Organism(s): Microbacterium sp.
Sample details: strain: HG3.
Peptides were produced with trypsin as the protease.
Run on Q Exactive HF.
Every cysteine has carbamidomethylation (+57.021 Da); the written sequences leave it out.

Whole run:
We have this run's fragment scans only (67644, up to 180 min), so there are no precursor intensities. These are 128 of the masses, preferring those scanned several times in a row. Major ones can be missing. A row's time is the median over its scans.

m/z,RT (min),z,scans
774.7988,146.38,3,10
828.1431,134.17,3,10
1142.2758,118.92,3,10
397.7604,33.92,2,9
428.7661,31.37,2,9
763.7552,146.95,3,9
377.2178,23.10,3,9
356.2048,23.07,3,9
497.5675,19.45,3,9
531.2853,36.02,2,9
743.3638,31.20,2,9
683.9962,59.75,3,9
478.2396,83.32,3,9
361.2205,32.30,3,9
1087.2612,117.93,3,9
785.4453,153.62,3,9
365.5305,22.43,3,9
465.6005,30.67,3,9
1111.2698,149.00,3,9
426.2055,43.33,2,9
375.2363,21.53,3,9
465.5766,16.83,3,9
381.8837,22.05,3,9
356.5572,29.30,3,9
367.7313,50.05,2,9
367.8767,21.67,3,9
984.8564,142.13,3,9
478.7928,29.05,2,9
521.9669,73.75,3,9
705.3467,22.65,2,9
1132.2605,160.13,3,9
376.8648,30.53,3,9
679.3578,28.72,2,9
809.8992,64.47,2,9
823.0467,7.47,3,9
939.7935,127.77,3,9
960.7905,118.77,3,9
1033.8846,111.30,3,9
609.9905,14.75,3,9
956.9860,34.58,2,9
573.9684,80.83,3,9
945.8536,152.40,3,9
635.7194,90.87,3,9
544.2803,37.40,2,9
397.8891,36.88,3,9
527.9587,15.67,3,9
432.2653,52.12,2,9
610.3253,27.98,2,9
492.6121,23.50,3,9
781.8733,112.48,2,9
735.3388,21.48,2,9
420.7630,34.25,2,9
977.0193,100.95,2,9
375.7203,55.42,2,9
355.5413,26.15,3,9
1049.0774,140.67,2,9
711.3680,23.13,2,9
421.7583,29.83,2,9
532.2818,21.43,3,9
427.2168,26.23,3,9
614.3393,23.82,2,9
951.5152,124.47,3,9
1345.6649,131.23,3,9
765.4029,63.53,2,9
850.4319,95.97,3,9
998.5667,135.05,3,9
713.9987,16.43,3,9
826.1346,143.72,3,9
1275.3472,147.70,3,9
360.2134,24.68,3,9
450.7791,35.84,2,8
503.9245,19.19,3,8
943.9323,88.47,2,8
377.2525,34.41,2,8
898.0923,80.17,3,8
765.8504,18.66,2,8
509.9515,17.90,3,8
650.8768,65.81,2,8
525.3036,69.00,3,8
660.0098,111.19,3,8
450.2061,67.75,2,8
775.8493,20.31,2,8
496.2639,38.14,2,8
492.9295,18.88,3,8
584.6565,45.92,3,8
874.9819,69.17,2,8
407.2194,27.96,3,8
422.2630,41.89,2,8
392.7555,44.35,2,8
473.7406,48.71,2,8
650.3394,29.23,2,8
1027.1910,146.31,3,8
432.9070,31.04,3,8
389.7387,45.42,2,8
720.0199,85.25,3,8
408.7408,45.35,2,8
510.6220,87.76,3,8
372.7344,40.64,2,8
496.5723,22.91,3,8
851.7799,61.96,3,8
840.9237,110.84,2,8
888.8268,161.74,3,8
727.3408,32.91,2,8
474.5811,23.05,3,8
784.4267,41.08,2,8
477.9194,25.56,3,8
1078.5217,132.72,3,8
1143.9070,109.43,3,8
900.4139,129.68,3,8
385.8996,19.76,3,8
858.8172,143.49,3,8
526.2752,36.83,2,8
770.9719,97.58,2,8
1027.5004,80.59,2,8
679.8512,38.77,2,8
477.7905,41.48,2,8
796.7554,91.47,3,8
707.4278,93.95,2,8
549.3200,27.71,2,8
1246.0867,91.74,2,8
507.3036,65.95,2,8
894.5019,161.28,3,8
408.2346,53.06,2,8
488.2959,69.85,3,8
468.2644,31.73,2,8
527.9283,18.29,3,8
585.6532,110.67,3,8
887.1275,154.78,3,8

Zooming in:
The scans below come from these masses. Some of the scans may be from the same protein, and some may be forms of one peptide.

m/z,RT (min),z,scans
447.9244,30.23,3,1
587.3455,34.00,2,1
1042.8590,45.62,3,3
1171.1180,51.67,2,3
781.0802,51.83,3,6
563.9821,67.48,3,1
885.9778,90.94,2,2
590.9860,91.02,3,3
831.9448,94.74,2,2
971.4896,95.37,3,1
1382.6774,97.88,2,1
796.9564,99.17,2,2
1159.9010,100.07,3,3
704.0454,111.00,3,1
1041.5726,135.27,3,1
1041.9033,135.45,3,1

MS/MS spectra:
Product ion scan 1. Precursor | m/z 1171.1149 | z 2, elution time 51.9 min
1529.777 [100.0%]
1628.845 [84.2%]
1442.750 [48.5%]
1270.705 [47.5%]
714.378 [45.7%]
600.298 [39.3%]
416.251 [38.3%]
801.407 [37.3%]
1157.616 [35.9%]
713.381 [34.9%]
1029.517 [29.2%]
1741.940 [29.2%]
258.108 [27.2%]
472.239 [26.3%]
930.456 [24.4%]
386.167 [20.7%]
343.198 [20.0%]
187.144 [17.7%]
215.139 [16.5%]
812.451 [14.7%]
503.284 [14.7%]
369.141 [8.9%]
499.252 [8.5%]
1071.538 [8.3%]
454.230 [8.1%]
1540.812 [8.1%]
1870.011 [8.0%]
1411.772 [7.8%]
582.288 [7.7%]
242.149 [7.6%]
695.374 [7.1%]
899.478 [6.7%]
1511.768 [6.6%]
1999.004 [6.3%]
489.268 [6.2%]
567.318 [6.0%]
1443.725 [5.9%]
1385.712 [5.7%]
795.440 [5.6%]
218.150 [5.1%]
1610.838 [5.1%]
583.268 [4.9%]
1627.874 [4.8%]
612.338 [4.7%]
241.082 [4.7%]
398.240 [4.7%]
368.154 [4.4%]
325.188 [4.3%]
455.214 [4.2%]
Match: TLQEQIVSGDIKVESPNSPTAK [confident, 99%]
Annotation: 218.15 -> y2+, 416.25 -> y4+, 503.28 -> y5+, 714.38 -> y7+, 801.41 -> y8+, 930.46 -> y9+, 1029.52 -> y10+, 1157.62 -> y11+, 1270.71 -> y12+, 1385.71 -> y13+, 1442.75 -> y14+, 1529.78 -> y15+, 1628.85 -> y16+, 1741.94 -> y17+, 1870.01 -> y18+, 1999.00 -> y19+, 215.14 -> b2+, 343.20 -> b3+, 472.24 -> b4+, 600.30 -> b5+, 713.38 -> b6+, 812.45 -> b7+, 899.48 -> b8+, 1071.54 -> b10+, 1411.77 -> b13+, 1540.81 -> b14+, 1627.87 -> b15+, 398.24 -> y4-H2O+, 1511.77 -> y15-H2O+, 325.19 -> b3-H2O+, 454.23 -> b4-H2O+, 455.21 -> b4-NH3+, 582.29 -> b5-H2O+, 583.27 -> b5-NH3+, 695.37 -> b6-H2O+, 795.44 -> b7-NH3+, 1610.84 -> b15-NH3+, 187.14 -> a2+, 242.15 -> int. LQ, 258.11 -> int. QE, 368.15 -> int. QEQ-H2O, 386.17 -> int. QEQ, 499.25 -> int. LQEQ

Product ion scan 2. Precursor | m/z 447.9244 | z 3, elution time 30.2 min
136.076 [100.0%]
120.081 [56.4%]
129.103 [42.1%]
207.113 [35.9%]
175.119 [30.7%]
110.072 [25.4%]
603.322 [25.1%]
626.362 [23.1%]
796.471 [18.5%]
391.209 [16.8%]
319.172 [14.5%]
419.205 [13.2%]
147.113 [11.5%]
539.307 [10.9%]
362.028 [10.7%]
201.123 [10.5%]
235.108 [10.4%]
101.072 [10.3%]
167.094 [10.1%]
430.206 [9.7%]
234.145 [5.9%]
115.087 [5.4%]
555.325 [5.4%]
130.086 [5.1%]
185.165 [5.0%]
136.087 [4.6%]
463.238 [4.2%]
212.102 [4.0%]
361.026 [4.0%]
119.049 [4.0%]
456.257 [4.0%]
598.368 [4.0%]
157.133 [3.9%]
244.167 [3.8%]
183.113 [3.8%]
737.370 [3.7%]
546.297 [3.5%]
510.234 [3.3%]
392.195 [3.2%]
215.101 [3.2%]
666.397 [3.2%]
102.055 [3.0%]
Match: ARDLVALGVQGSR [confident, 99%]
Source protein: Metal ABC transporter ATP-binding protein (F6W70_00430, A0AAD3ZZ03, Microbacterium maritypicum)
Annotation: 175.12 -> y1+, 319.17 -> y3+, 546.30 -> y5+, 603.32 -> y6+, 456.26 -> b4+, 555.33 -> b5+, 626.36 -> b6+, 796.47 -> b8+, 430.21 -> y4-NH3+, 598.37 -> a6+, 101.07 -> Imm-Q

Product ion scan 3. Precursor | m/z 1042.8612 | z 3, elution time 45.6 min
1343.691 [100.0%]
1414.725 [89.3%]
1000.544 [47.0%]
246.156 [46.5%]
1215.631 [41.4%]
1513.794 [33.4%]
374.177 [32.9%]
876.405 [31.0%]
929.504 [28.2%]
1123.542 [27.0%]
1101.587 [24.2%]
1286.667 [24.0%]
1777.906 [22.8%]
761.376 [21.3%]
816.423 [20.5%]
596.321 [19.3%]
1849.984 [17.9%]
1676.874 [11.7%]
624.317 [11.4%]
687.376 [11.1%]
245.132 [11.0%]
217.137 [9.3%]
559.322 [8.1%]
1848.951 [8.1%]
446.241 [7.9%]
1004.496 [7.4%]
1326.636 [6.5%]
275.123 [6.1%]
Match: IMELHHDKHHATYVAGANTALEQLAEAR [confident, 99%]
Annotation: 246.16 -> y2+, 446.24 -> y4+, 559.32 -> y5+, 687.38 -> y6+, 816.42 -> y7+, 929.50 -> y8+, 1000.54 -> y9+, 1101.59 -> y10+, 1215.63 -> y11+, 1286.67 -> y12+, 1343.69 -> y13+, 1414.73 -> y14+, 1513.79 -> y15+, 1676.87 -> y16+, 1777.91 -> y17+, 1848.95 -> y18+, 245.13 -> b2+, 374.18 -> b3+, 624.32 -> b5+, 761.38 -> b6+, 876.41 -> b7+, 1004.50 -> b8+, 1123.54 -> b9-H2O+, 217.14 -> a2+, 596.32 -> a5+, 275.12 -> int. HH

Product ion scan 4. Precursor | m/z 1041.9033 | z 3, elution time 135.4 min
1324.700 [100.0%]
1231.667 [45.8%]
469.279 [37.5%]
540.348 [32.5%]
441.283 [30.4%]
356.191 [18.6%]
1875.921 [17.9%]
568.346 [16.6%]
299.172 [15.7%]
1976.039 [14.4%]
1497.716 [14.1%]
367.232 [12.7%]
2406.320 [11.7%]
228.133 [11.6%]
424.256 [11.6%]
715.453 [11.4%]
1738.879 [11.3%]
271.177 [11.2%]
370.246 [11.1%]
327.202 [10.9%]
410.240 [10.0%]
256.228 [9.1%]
Match: GLAGGLVPTIGLVVHEIGDPYFSDIASGVIR isolated at M+1 [fairly confident, 90%]
Annotation: 715.45 -> y7+, 1324.70 -> y12+, 1738.88 -> y16+, 1875.92 -> y17+, 299.17 -> b4+, 356.19 -> b5+, 469.28 -> b6+, 568.35 -> b7+, 271.18 -> y2-NH3+, 370.25 -> y3-NH3+, 441.28 -> a6+, 540.35 -> a7+, 228.13 -> int. GGL, 327.20 -> int. GGLV, 367.23 -> int. GLVP

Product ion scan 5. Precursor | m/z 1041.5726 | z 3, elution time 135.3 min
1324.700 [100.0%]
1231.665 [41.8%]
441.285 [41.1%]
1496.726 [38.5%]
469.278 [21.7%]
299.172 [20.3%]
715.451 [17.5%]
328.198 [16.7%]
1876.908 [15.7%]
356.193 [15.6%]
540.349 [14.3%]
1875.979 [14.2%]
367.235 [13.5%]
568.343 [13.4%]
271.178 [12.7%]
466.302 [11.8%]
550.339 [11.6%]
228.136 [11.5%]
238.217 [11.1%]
Match: GLAGGLVPTIGLVVHEIGDPYFSDIASGVIR [tentative, 60%] or none of these [tentative, 40%]
Annotation: 715.45 -> y7+, 1324.70 -> y12+, 1496.73 -> y14+, 299.17 -> b4+, 356.19 -> b5+, 469.28 -> b6+, 568.34 -> b7+, 271.18 -> y2-NH3+, 550.34 -> b7-H2O+, 328.20 -> a5+, 441.29 -> a6+, 540.35 -> a7+, 228.14 -> int. GGL, 367.24 -> int. GLVP

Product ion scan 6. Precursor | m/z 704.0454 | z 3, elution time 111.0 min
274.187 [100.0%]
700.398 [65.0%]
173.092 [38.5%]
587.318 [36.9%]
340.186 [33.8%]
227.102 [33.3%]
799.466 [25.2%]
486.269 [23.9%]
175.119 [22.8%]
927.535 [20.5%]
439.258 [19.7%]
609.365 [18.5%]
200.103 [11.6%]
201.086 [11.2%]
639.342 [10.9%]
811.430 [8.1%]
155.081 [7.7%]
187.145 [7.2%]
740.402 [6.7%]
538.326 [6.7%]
Match: AEPELVVAMATAQVLTPDVR [fairly confident, 90%]
Source protein: Uncharacterized protein (F6W70_00950, A0AAD3X2V0, Microbacterium maritypicum)
Annotation: 175.12 -> y1+, 274.19 -> y2+, 486.27 -> y4+, 587.32 -> y5+, 700.40 -> y6+, 799.47 -> y7+, 927.54 -> y8+, 201.09 -> b2+, 639.34 -> b6+, 173.09 -> a2+, 200.10 -> int. AQ, 227.10 -> int. EP, 340.19 -> int. PEL, 439.26 -> int. PELV, 538.33 -> int. PELVV, 609.37 -> int. PELVVA

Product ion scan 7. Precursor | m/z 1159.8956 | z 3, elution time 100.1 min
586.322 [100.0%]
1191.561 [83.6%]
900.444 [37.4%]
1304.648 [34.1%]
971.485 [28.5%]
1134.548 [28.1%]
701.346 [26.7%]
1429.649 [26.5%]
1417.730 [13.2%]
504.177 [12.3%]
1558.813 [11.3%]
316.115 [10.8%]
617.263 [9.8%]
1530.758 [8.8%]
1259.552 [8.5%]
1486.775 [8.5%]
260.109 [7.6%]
Match: no confident match

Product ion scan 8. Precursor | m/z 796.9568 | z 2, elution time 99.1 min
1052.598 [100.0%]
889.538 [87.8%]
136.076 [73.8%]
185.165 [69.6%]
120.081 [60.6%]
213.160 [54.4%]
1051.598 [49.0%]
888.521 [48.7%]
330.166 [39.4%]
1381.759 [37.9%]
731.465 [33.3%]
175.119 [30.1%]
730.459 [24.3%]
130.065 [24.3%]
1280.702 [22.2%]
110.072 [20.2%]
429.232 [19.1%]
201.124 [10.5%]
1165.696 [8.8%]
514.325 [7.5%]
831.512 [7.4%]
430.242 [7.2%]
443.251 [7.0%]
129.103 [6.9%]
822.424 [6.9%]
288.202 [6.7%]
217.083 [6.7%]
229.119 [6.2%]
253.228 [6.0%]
Match: VLTDLYGTPVFVLR [confident, 99%]
Source protein: Metal ABC transporter ATP-binding protein (F6W70_00430, A0AAD3ZZ03, Microbacterium maritypicum)
Annotation: 175.12 -> y1+, 288.20 -> y2+, 730.46 -> y6+, 831.51 -> y7+, 888.52 -> y8+, 1051.60 -> y9+, 213.16 -> b2+, 429.23 -> b4+, 185.17 -> a2+, 201.12 -> int. DL-CO, 217.08 -> int. TD, 229.12 -> int. DL, 330.17 -> int. LTD, 443.25 -> int. LTDL, 120.08 -> Imm-F, 136.08 -> Imm-Y

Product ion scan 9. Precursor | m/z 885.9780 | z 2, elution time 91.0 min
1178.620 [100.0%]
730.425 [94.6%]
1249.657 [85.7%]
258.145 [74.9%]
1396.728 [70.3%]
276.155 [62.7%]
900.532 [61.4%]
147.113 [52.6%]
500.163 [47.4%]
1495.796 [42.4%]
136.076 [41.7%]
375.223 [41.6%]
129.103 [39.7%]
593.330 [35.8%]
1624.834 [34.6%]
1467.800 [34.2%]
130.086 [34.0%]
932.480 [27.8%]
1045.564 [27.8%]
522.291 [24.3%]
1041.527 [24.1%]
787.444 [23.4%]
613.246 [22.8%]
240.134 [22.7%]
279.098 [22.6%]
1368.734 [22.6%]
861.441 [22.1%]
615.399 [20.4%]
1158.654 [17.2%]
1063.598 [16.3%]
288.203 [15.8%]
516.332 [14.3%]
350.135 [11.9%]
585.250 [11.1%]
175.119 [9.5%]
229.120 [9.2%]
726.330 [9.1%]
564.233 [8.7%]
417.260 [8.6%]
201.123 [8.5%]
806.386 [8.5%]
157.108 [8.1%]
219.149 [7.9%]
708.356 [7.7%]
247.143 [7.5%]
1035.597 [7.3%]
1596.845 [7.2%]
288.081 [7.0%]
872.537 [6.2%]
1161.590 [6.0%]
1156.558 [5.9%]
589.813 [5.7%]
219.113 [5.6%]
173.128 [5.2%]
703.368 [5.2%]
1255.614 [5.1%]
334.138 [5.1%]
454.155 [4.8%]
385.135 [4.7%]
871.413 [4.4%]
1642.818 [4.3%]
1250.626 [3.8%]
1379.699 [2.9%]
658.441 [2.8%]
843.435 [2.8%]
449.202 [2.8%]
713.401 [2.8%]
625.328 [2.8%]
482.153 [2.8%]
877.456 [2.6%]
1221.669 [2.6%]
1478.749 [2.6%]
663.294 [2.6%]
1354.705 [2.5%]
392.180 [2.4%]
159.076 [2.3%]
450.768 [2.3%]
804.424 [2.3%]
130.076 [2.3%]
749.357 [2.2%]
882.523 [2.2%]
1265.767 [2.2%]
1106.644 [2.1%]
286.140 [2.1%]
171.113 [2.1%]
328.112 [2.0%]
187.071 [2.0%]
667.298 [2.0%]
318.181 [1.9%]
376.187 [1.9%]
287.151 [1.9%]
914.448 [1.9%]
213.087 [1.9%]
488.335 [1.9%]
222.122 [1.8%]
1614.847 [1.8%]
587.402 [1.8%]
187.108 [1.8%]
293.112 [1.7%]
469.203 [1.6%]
Match: RFIVVDGLYDAFVEK [confident, 99%]
Annotation: 147.11 -> y1+, 276.16 -> y2+, 375.22 -> y3+, 522.29 -> y4+, 593.33 -> y5+, 708.36 -> y6+, 871.41 -> y7+, 1041.53 -> y9+, 1156.56 -> y10+, 1255.61 -> y11+, 1354.71 -> y12+, 1614.85 -> y14+, 417.26 -> b3+, 516.33 -> b4+, 615.40 -> b5+, 730.43 -> b6+, 787.44 -> b7+, 900.53 -> b8+, 450.77 -> b8++, 1063.60 -> b9+, 1178.62 -> b10+, 589.81 -> b10++, 1249.66 -> b11+, 625.33 -> b11++, 1396.73 -> b12+, 1495.80 -> b13+, 1624.83 -> b14+, 129.10 -> y1-H2O+, 130.09 -> y1-NH3+, 258.15 -> y2-H2O+, 1596.85 -> y14-H2O+, 287.15 -> b2-NH3+, 713.40 -> b6-NH3+, 882.52 -> b8-H2O+, 1161.59 -> b10-NH3+, 1379.70 -> b12-NH3+, 488.34 -> a4+, 587.40 -> a5+, 872.54 -> a8+, 1035.60 -> a9+, 1221.67 -> a11+, 1368.73 -> a12+, 1467.80 -> a13+, 877.46 -> precursor-NH3++, 159.08 -> int. DA-CO, 171.11 -> int. GL, 187.07 -> int. DA, 201.12 -> int. VE-CO, 219.11 -> int. AF, 219.15 -> int. FV-CO, 229.12 -> int. VE, 247.14 -> int. FV, 279.10 -> int. YD, 286.14 -> int. DGL, 318.18 -> int. AFV, 334.14 -> int. DAF, 350.14 -> int. YDA, 376.19 -> int. FVE, 392.18 -> int. LYD, 449.20 -> int. DGLY, 136.08 -> Imm-Y

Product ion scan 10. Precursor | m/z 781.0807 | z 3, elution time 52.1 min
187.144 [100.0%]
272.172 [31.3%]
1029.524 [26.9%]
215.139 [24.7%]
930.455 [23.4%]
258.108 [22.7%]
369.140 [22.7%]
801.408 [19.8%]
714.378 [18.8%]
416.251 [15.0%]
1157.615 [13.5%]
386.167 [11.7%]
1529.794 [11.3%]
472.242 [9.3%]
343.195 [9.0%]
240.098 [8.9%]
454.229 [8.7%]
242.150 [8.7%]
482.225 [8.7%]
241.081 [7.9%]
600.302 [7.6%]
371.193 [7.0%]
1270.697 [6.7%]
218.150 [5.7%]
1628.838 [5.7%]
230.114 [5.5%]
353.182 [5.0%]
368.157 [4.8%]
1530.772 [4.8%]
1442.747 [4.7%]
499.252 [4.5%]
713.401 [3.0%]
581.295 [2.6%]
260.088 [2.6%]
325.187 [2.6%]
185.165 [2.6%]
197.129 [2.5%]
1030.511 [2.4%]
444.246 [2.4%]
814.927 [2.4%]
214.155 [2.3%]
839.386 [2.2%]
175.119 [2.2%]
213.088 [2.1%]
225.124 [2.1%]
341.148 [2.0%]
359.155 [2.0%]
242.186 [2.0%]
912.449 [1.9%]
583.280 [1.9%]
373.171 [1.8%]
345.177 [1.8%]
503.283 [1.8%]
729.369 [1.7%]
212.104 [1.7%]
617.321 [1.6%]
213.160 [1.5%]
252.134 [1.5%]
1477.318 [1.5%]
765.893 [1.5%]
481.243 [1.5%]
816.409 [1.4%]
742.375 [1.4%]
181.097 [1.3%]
Same neutral mass as scan 1, in a different charge state and at about the same time. Recurring here: scan 1's y8+, y9+, y10+, y11+, y12+, y14+, y15+ and y16+.
Match: TLQEQIVSGDIKVESPNSPTAK [confident, 99%]
Annotation: 218.15 -> y2+, 416.25 -> y4+, 503.28 -> y5+, 617.32 -> y6+, 714.38 -> y7+, 801.41 -> y8+, 930.46 -> y9+, 1029.52 -> y10+, 1157.62 -> y11+, 1270.70 -> y12+, 1442.75 -> y14+, 1529.79 -> y15+, 1628.84 -> y16+, 814.93 -> y16++, 215.14 -> b2+, 343.20 -> b3+, 472.24 -> b4+, 600.30 -> b5+, 912.45 -> y9-H2O+, 197.13 -> b2-H2O+, 325.19 -> b3-H2O+, 454.23 -> b4-H2O+, 583.28 -> b5-NH3+, 187.14 -> a2+, 444.25 -> a4+, 185.17 -> int. IV-CO, 212.10 -> int. PN, 213.16 -> int. IV, 214.16 -> int. LQ-CO, 230.11 -> int. QE-CO, 240.10 -> int. QE-H2O, 242.15 -> int. LQ, 242.19 -> int. IK, 258.11 -> int. QE, 260.09 -> int. SGD, 353.18 -> int. LQE-H2O, 359.16 -> int. VSGD, 368.16 -> int. QEQ-H2O, 371.19 -> int. LQE, 373.17 -> int. SGDI, 386.17 -> int. QEQ, 499.25 -> int. LQEQ

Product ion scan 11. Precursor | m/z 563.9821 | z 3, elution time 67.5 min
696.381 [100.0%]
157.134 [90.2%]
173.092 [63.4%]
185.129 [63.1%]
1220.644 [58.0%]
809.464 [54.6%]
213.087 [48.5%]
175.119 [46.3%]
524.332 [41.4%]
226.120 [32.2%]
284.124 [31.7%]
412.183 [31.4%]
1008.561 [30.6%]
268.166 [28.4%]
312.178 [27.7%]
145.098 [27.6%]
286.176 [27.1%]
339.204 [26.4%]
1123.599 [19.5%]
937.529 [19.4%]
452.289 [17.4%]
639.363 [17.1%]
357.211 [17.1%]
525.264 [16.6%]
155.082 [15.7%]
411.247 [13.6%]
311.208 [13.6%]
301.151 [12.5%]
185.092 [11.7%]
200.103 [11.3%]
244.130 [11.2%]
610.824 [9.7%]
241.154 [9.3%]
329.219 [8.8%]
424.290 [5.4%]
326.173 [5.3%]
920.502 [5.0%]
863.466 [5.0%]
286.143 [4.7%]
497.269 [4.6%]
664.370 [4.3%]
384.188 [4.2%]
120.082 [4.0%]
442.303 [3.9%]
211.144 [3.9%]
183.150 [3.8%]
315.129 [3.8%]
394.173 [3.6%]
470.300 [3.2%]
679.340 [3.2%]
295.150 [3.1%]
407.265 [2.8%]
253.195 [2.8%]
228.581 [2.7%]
Match: LATALPDAQLGDLVHR [confident, 99%]
Annotation: 175.12 -> y1+, 312.18 -> y2+, 411.25 -> y3+, 524.33 -> y4+, 639.36 -> y5+, 696.38 -> y6+, 809.46 -> y7+, 937.53 -> y8+, 1008.56 -> y9+, 1220.64 -> y11+, 610.82 -> y11++, 185.13 -> b2+, 286.18 -> b3+, 357.21 -> b4+, 470.30 -> b5+, 295.15 -> y2-NH3+, 920.50 -> y8-NH3+, 268.17 -> b3-H2O+, 339.20 -> b4-H2O+, 452.29 -> b5-H2O+, 664.37 -> b7-H2O+, 863.47 -> b9-H2O+, 157.13 -> a2+, 329.22 -> a4+, 442.30 -> a5+, 145.10 -> int. AT-CO, 155.08 -> int. AT-H2O, 173.09 -> int. AT, 183.15 -> int. LP-CO, 185.09 -> int. PD-CO, 200.10 -> int. AQ, 211.14 -> int. LP, 213.09 -> int. PD, 226.12 -> int. ATA-H2O, 244.13 -> int. ATA, 284.12 -> int. PDA, 286.14 -> int. LGD, 315.13 -> int. DAQ, 326.17 -> int. LPD, 412.18 -> int. PDAQ

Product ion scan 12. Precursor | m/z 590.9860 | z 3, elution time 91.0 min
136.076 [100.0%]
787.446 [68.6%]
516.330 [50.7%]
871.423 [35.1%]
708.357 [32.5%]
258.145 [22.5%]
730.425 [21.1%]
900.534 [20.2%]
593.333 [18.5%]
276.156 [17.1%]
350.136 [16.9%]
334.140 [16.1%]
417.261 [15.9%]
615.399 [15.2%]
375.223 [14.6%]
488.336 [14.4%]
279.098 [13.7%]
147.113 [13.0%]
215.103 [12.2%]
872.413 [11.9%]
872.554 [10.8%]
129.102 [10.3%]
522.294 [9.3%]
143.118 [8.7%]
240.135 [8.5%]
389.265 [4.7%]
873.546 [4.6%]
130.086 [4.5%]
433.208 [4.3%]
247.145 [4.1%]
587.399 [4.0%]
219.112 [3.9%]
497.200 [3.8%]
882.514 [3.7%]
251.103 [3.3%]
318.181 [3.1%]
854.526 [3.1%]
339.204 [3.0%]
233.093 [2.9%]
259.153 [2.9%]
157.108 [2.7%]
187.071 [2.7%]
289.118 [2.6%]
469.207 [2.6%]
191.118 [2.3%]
Same neutral mass as scan 9, at another charge and at about the same time. Shared peaks include that scan's b8+, y1+, y2+, y3+, y4+, y5+, y6+ and y7+.
Match: RFIVVDGLYDAFVEK [confident, 99%]
Annotation: 147.11 -> y1+, 276.16 -> y2+, 375.22 -> y3+, 522.29 -> y4+, 593.33 -> y5+, 708.36 -> y6+, 871.42 -> y7+, 417.26 -> b3+, 516.33 -> b4+, 615.40 -> b5+, 730.43 -> b6+, 787.45 -> b7+, 900.53 -> b8+, 129.10 -> y1-H2O+, 130.09 -> y1-NH3+, 258.15 -> y2-H2O+, 882.51 -> b8-H2O+, 389.27 -> a3+, 488.34 -> a4+, 187.07 -> int. DA, 191.12 -> int. AF-CO, 215.10 -> int. VD, 219.11 -> int. AF, 247.15 -> int. FV, 251.10 -> int. YD-CO, 279.10 -> int. YD, 318.18 -> int. AFV, 334.14 -> int. DAF, 350.14 -> int. YDA, 433.21 -> int. DAFV, 497.20 -> int. YDAF, 136.08 -> Imm-Y

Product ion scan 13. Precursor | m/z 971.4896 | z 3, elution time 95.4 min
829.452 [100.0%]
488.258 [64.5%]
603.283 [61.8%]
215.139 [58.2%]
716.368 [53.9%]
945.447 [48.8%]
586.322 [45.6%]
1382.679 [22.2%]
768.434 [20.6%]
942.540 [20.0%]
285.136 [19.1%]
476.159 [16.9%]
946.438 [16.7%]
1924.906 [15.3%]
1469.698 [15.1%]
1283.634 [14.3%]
Match: HFIGSILSAQDNVSSDADLILIDGQQR [fairly confident, 90%]
Annotation: 488.26 -> y4+, 603.28 -> y5+, 716.37 -> y6+, 829.45 -> y7+, 942.54 -> y8+, 285.14 -> b2+, 768.43 -> b7+, 1283.63 -> b12+

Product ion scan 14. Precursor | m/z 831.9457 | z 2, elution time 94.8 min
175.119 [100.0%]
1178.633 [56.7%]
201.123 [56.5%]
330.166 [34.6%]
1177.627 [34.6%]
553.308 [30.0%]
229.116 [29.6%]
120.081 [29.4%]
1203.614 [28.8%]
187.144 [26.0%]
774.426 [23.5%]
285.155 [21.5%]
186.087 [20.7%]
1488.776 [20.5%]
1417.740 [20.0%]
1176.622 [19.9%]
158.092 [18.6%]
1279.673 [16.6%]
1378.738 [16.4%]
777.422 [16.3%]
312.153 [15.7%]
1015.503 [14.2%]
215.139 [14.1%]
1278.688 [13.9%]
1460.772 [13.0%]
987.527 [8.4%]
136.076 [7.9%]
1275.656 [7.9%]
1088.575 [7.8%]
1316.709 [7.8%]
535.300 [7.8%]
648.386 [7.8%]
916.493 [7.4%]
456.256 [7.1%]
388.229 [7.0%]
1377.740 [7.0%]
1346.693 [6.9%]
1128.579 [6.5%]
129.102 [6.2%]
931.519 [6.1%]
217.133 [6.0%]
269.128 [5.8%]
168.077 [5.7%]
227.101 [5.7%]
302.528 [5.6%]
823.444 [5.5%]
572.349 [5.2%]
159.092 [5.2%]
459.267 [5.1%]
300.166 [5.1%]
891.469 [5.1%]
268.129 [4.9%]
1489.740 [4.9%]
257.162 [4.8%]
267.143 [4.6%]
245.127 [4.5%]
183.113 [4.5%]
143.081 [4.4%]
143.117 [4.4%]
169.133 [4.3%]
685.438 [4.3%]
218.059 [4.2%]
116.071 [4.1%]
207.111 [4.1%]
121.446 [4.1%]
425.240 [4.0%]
Match: DITLDTARELFAAAR [confident, 99%]
Annotation: 175.12 -> y1+, 388.23 -> y4+, 535.30 -> y5+, 648.39 -> y6+, 777.42 -> y7+, 553.31 -> y10++, 774.43 -> y14++, 229.12 -> b2+, 330.17 -> b3+, 1015.50 -> b9+, 1128.58 -> b10+, 1275.66 -> b11+, 1346.69 -> b12+, 1417.74 -> b13+, 1488.78 -> b14+, 158.09 -> y1-NH3+, 300.17 -> y3-NH3+, 916.49 -> y8-NH3+, 987.53 -> y9-NH3+, 1088.58 -> y10-NH3+, 1203.61 -> y11-NH3+, 1316.71 -> y12-NH3+, 312.15 -> b3-H2O+, 425.24 -> b4-H2O+, 201.12 -> a2+, 1460.77 -> a14+, 143.08 -> int. AA, 187.14 -> int. IT-CO, 215.14 -> int. IT, 120.08 -> Imm-F

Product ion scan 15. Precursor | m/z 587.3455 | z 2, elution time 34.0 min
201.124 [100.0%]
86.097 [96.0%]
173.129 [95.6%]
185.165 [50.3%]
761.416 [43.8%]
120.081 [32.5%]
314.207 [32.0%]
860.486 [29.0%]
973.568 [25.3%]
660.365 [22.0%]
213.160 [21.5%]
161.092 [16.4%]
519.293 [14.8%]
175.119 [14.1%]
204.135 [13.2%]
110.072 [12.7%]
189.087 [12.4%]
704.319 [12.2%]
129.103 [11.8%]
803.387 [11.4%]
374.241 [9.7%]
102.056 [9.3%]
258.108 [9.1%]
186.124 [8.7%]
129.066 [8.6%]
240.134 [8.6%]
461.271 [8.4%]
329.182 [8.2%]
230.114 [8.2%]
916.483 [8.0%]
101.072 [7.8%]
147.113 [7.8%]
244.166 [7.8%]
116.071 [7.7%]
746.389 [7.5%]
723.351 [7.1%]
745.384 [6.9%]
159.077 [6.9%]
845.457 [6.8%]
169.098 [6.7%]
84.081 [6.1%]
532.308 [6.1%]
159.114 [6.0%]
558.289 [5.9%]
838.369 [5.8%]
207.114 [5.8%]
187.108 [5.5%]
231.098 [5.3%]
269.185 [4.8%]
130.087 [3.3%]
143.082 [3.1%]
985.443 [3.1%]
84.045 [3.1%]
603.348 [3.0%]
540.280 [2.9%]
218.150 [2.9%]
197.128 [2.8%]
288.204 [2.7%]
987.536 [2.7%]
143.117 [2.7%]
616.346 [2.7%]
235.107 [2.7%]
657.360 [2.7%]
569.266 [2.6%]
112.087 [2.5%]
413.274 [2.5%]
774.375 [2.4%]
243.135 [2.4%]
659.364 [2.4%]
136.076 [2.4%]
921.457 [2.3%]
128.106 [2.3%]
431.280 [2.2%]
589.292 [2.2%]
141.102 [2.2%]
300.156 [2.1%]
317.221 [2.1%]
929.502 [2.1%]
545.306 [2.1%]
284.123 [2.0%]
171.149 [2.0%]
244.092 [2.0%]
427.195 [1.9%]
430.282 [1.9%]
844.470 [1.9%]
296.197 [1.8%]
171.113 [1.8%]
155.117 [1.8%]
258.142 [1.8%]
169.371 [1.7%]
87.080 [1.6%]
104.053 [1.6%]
Match: TVIVTGAASGIGK [confident, 99%]
Source protein: SDR family NAD(P)-dependent oxidoreductase (F6W70_15795, A0AAD3ZX51, Microbacterium maritypicum)
Annotation: 147.11 -> y1+, 204.14 -> y2+, 317.22 -> y3+, 374.24 -> y4+, 461.27 -> y5+, 532.31 -> y6+, 603.35 -> y7+, 660.37 -> y8+, 761.42 -> y9+, 860.49 -> y10+, 973.57 -> y11+, 201.12 -> b2+, 314.21 -> b3+, 413.27 -> b4+, 129.10 -> y1-H2O+, 130.09 -> y1-NH3+, 186.12 -> y2-H2O+, 187.11 -> y2-NH3+, 258.14 -> y6-NH3++, 296.20 -> b3-H2O+, 173.13 -> a2+, 101.07 -> int. GA-CO, 129.07 -> int. GA, 143.08 -> int. AA, 143.12 -> int. GI-CO, 159.08 -> int. TG, 171.11 -> int. GI, 185.17 -> int. VI-CO, 213.16 -> int. VI, 230.11 -> int. TGA, 329.18 -> int. VTGA, 84.08 -> Imm-K-NH3, 86.10 -> Imm-L/I

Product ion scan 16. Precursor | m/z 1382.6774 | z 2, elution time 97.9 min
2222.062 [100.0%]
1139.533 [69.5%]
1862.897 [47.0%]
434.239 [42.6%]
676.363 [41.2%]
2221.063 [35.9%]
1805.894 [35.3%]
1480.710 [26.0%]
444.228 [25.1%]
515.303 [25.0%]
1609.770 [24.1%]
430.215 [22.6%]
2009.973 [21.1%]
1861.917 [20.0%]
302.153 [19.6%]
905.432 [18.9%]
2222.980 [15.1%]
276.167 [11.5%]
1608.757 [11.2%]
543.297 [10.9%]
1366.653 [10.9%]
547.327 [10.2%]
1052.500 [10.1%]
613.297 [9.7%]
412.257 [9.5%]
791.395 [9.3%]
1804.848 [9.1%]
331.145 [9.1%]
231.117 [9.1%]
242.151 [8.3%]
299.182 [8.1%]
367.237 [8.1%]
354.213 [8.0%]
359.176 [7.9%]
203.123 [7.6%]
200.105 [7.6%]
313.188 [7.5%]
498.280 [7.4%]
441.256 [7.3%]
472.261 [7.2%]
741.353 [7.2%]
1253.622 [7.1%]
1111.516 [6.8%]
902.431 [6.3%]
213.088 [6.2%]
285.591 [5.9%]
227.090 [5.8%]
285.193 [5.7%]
Match: MVAAGLPDFGPVQ(+0.98)NNISFNDEIGTTR [leaning, 70%] or MVAAGLPDFGPVQNNISFNDEIGTTR isolated at M+1 [doubtful, 15%] or none of these [doubtful, 15%]
Annotation, assuming the first: 276.17 -> y2+, 434.24 -> y4+, 547.33 -> y5+, 676.36 -> y6+, 791.40 -> y7+, 905.43 -> y8+, 1052.50 -> y9+, 1139.53 -> y10+, 1366.65 -> y12+, 1480.71 -> y13+, 1609.77 -> y14+, 1805.89 -> y16+, 1862.90 -> y17+, 2009.97 -> y18+, 2222.06 -> y20+, 1111.52 -> y20++, 231.12 -> b2+, 302.15 -> b3+, 430.22 -> b5+, 543.30 -> b6+, 902.43 -> b9+, 1608.76 -> b16-NH3+, 203.12 -> a2+, 515.30 -> a6+, 200.11 -> int. AAG, 213.09 -> int. PD, 242.15 -> int. VAA, 313.19 -> int. AAGL, 613.30 -> int. PDFGPV

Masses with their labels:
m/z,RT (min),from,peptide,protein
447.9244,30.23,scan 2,ARDLVALGVQGSR,Metal ABC transporter ATP-binding protein (A0AAD3ZZ03)
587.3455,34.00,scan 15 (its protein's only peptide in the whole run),TVIVTGAASGIGK,SDR family NAD(P)-dependent oxidoreductase (A0AAD3ZX51) (rests on one peptide)
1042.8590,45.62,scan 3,IMELHHDKHHATYVAGANTALEQLAEAR,-
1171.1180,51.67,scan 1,TLQEQIVSGDIKVESPNSPTAK,-
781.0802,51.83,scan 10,TLQEQIVSGDIKVESPNSPTAK,-
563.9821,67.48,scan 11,LATALPDAQLGDLVHR,-
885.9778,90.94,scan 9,RFIVVDGLYDAFVEK,-
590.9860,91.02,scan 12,RFIVVDGLYDAFVEK,-
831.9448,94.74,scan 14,DITLDTARELFAAAR,-
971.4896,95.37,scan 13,HFIGSILSAQDNVSSDADLILIDGQQR,-
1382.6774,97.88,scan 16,MVAAGLPDFGPVQ(+0.98)NNISFNDEIGTTR (uncertain),-
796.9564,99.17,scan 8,VLTDLYGTPVFVLR,Metal ABC transporter ATP-binding protein (A0AAD3ZZ03)
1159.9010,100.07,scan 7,unknown,-
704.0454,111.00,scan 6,AEPELVVAMATAQVLTPDVR,Uncharacterized protein (A0AAD3X2V0)
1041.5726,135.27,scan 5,GLAGGLVPTIGLVVHEIGDPYFSDIASGVIR (uncertain),-
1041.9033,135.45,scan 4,GLAGGLVPTIGLVVHEIGDPYFSDIASGVIR isolated at M+1,-

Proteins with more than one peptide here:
- Scans 2 and 8: 2 peptides of Metal ABC transporter ATP-binding protein (F6W70_00430, A0AAD3ZZ03, Microbacterium maritypicum). These scans cover residues 99-111 and 236-249 of its 277 residues.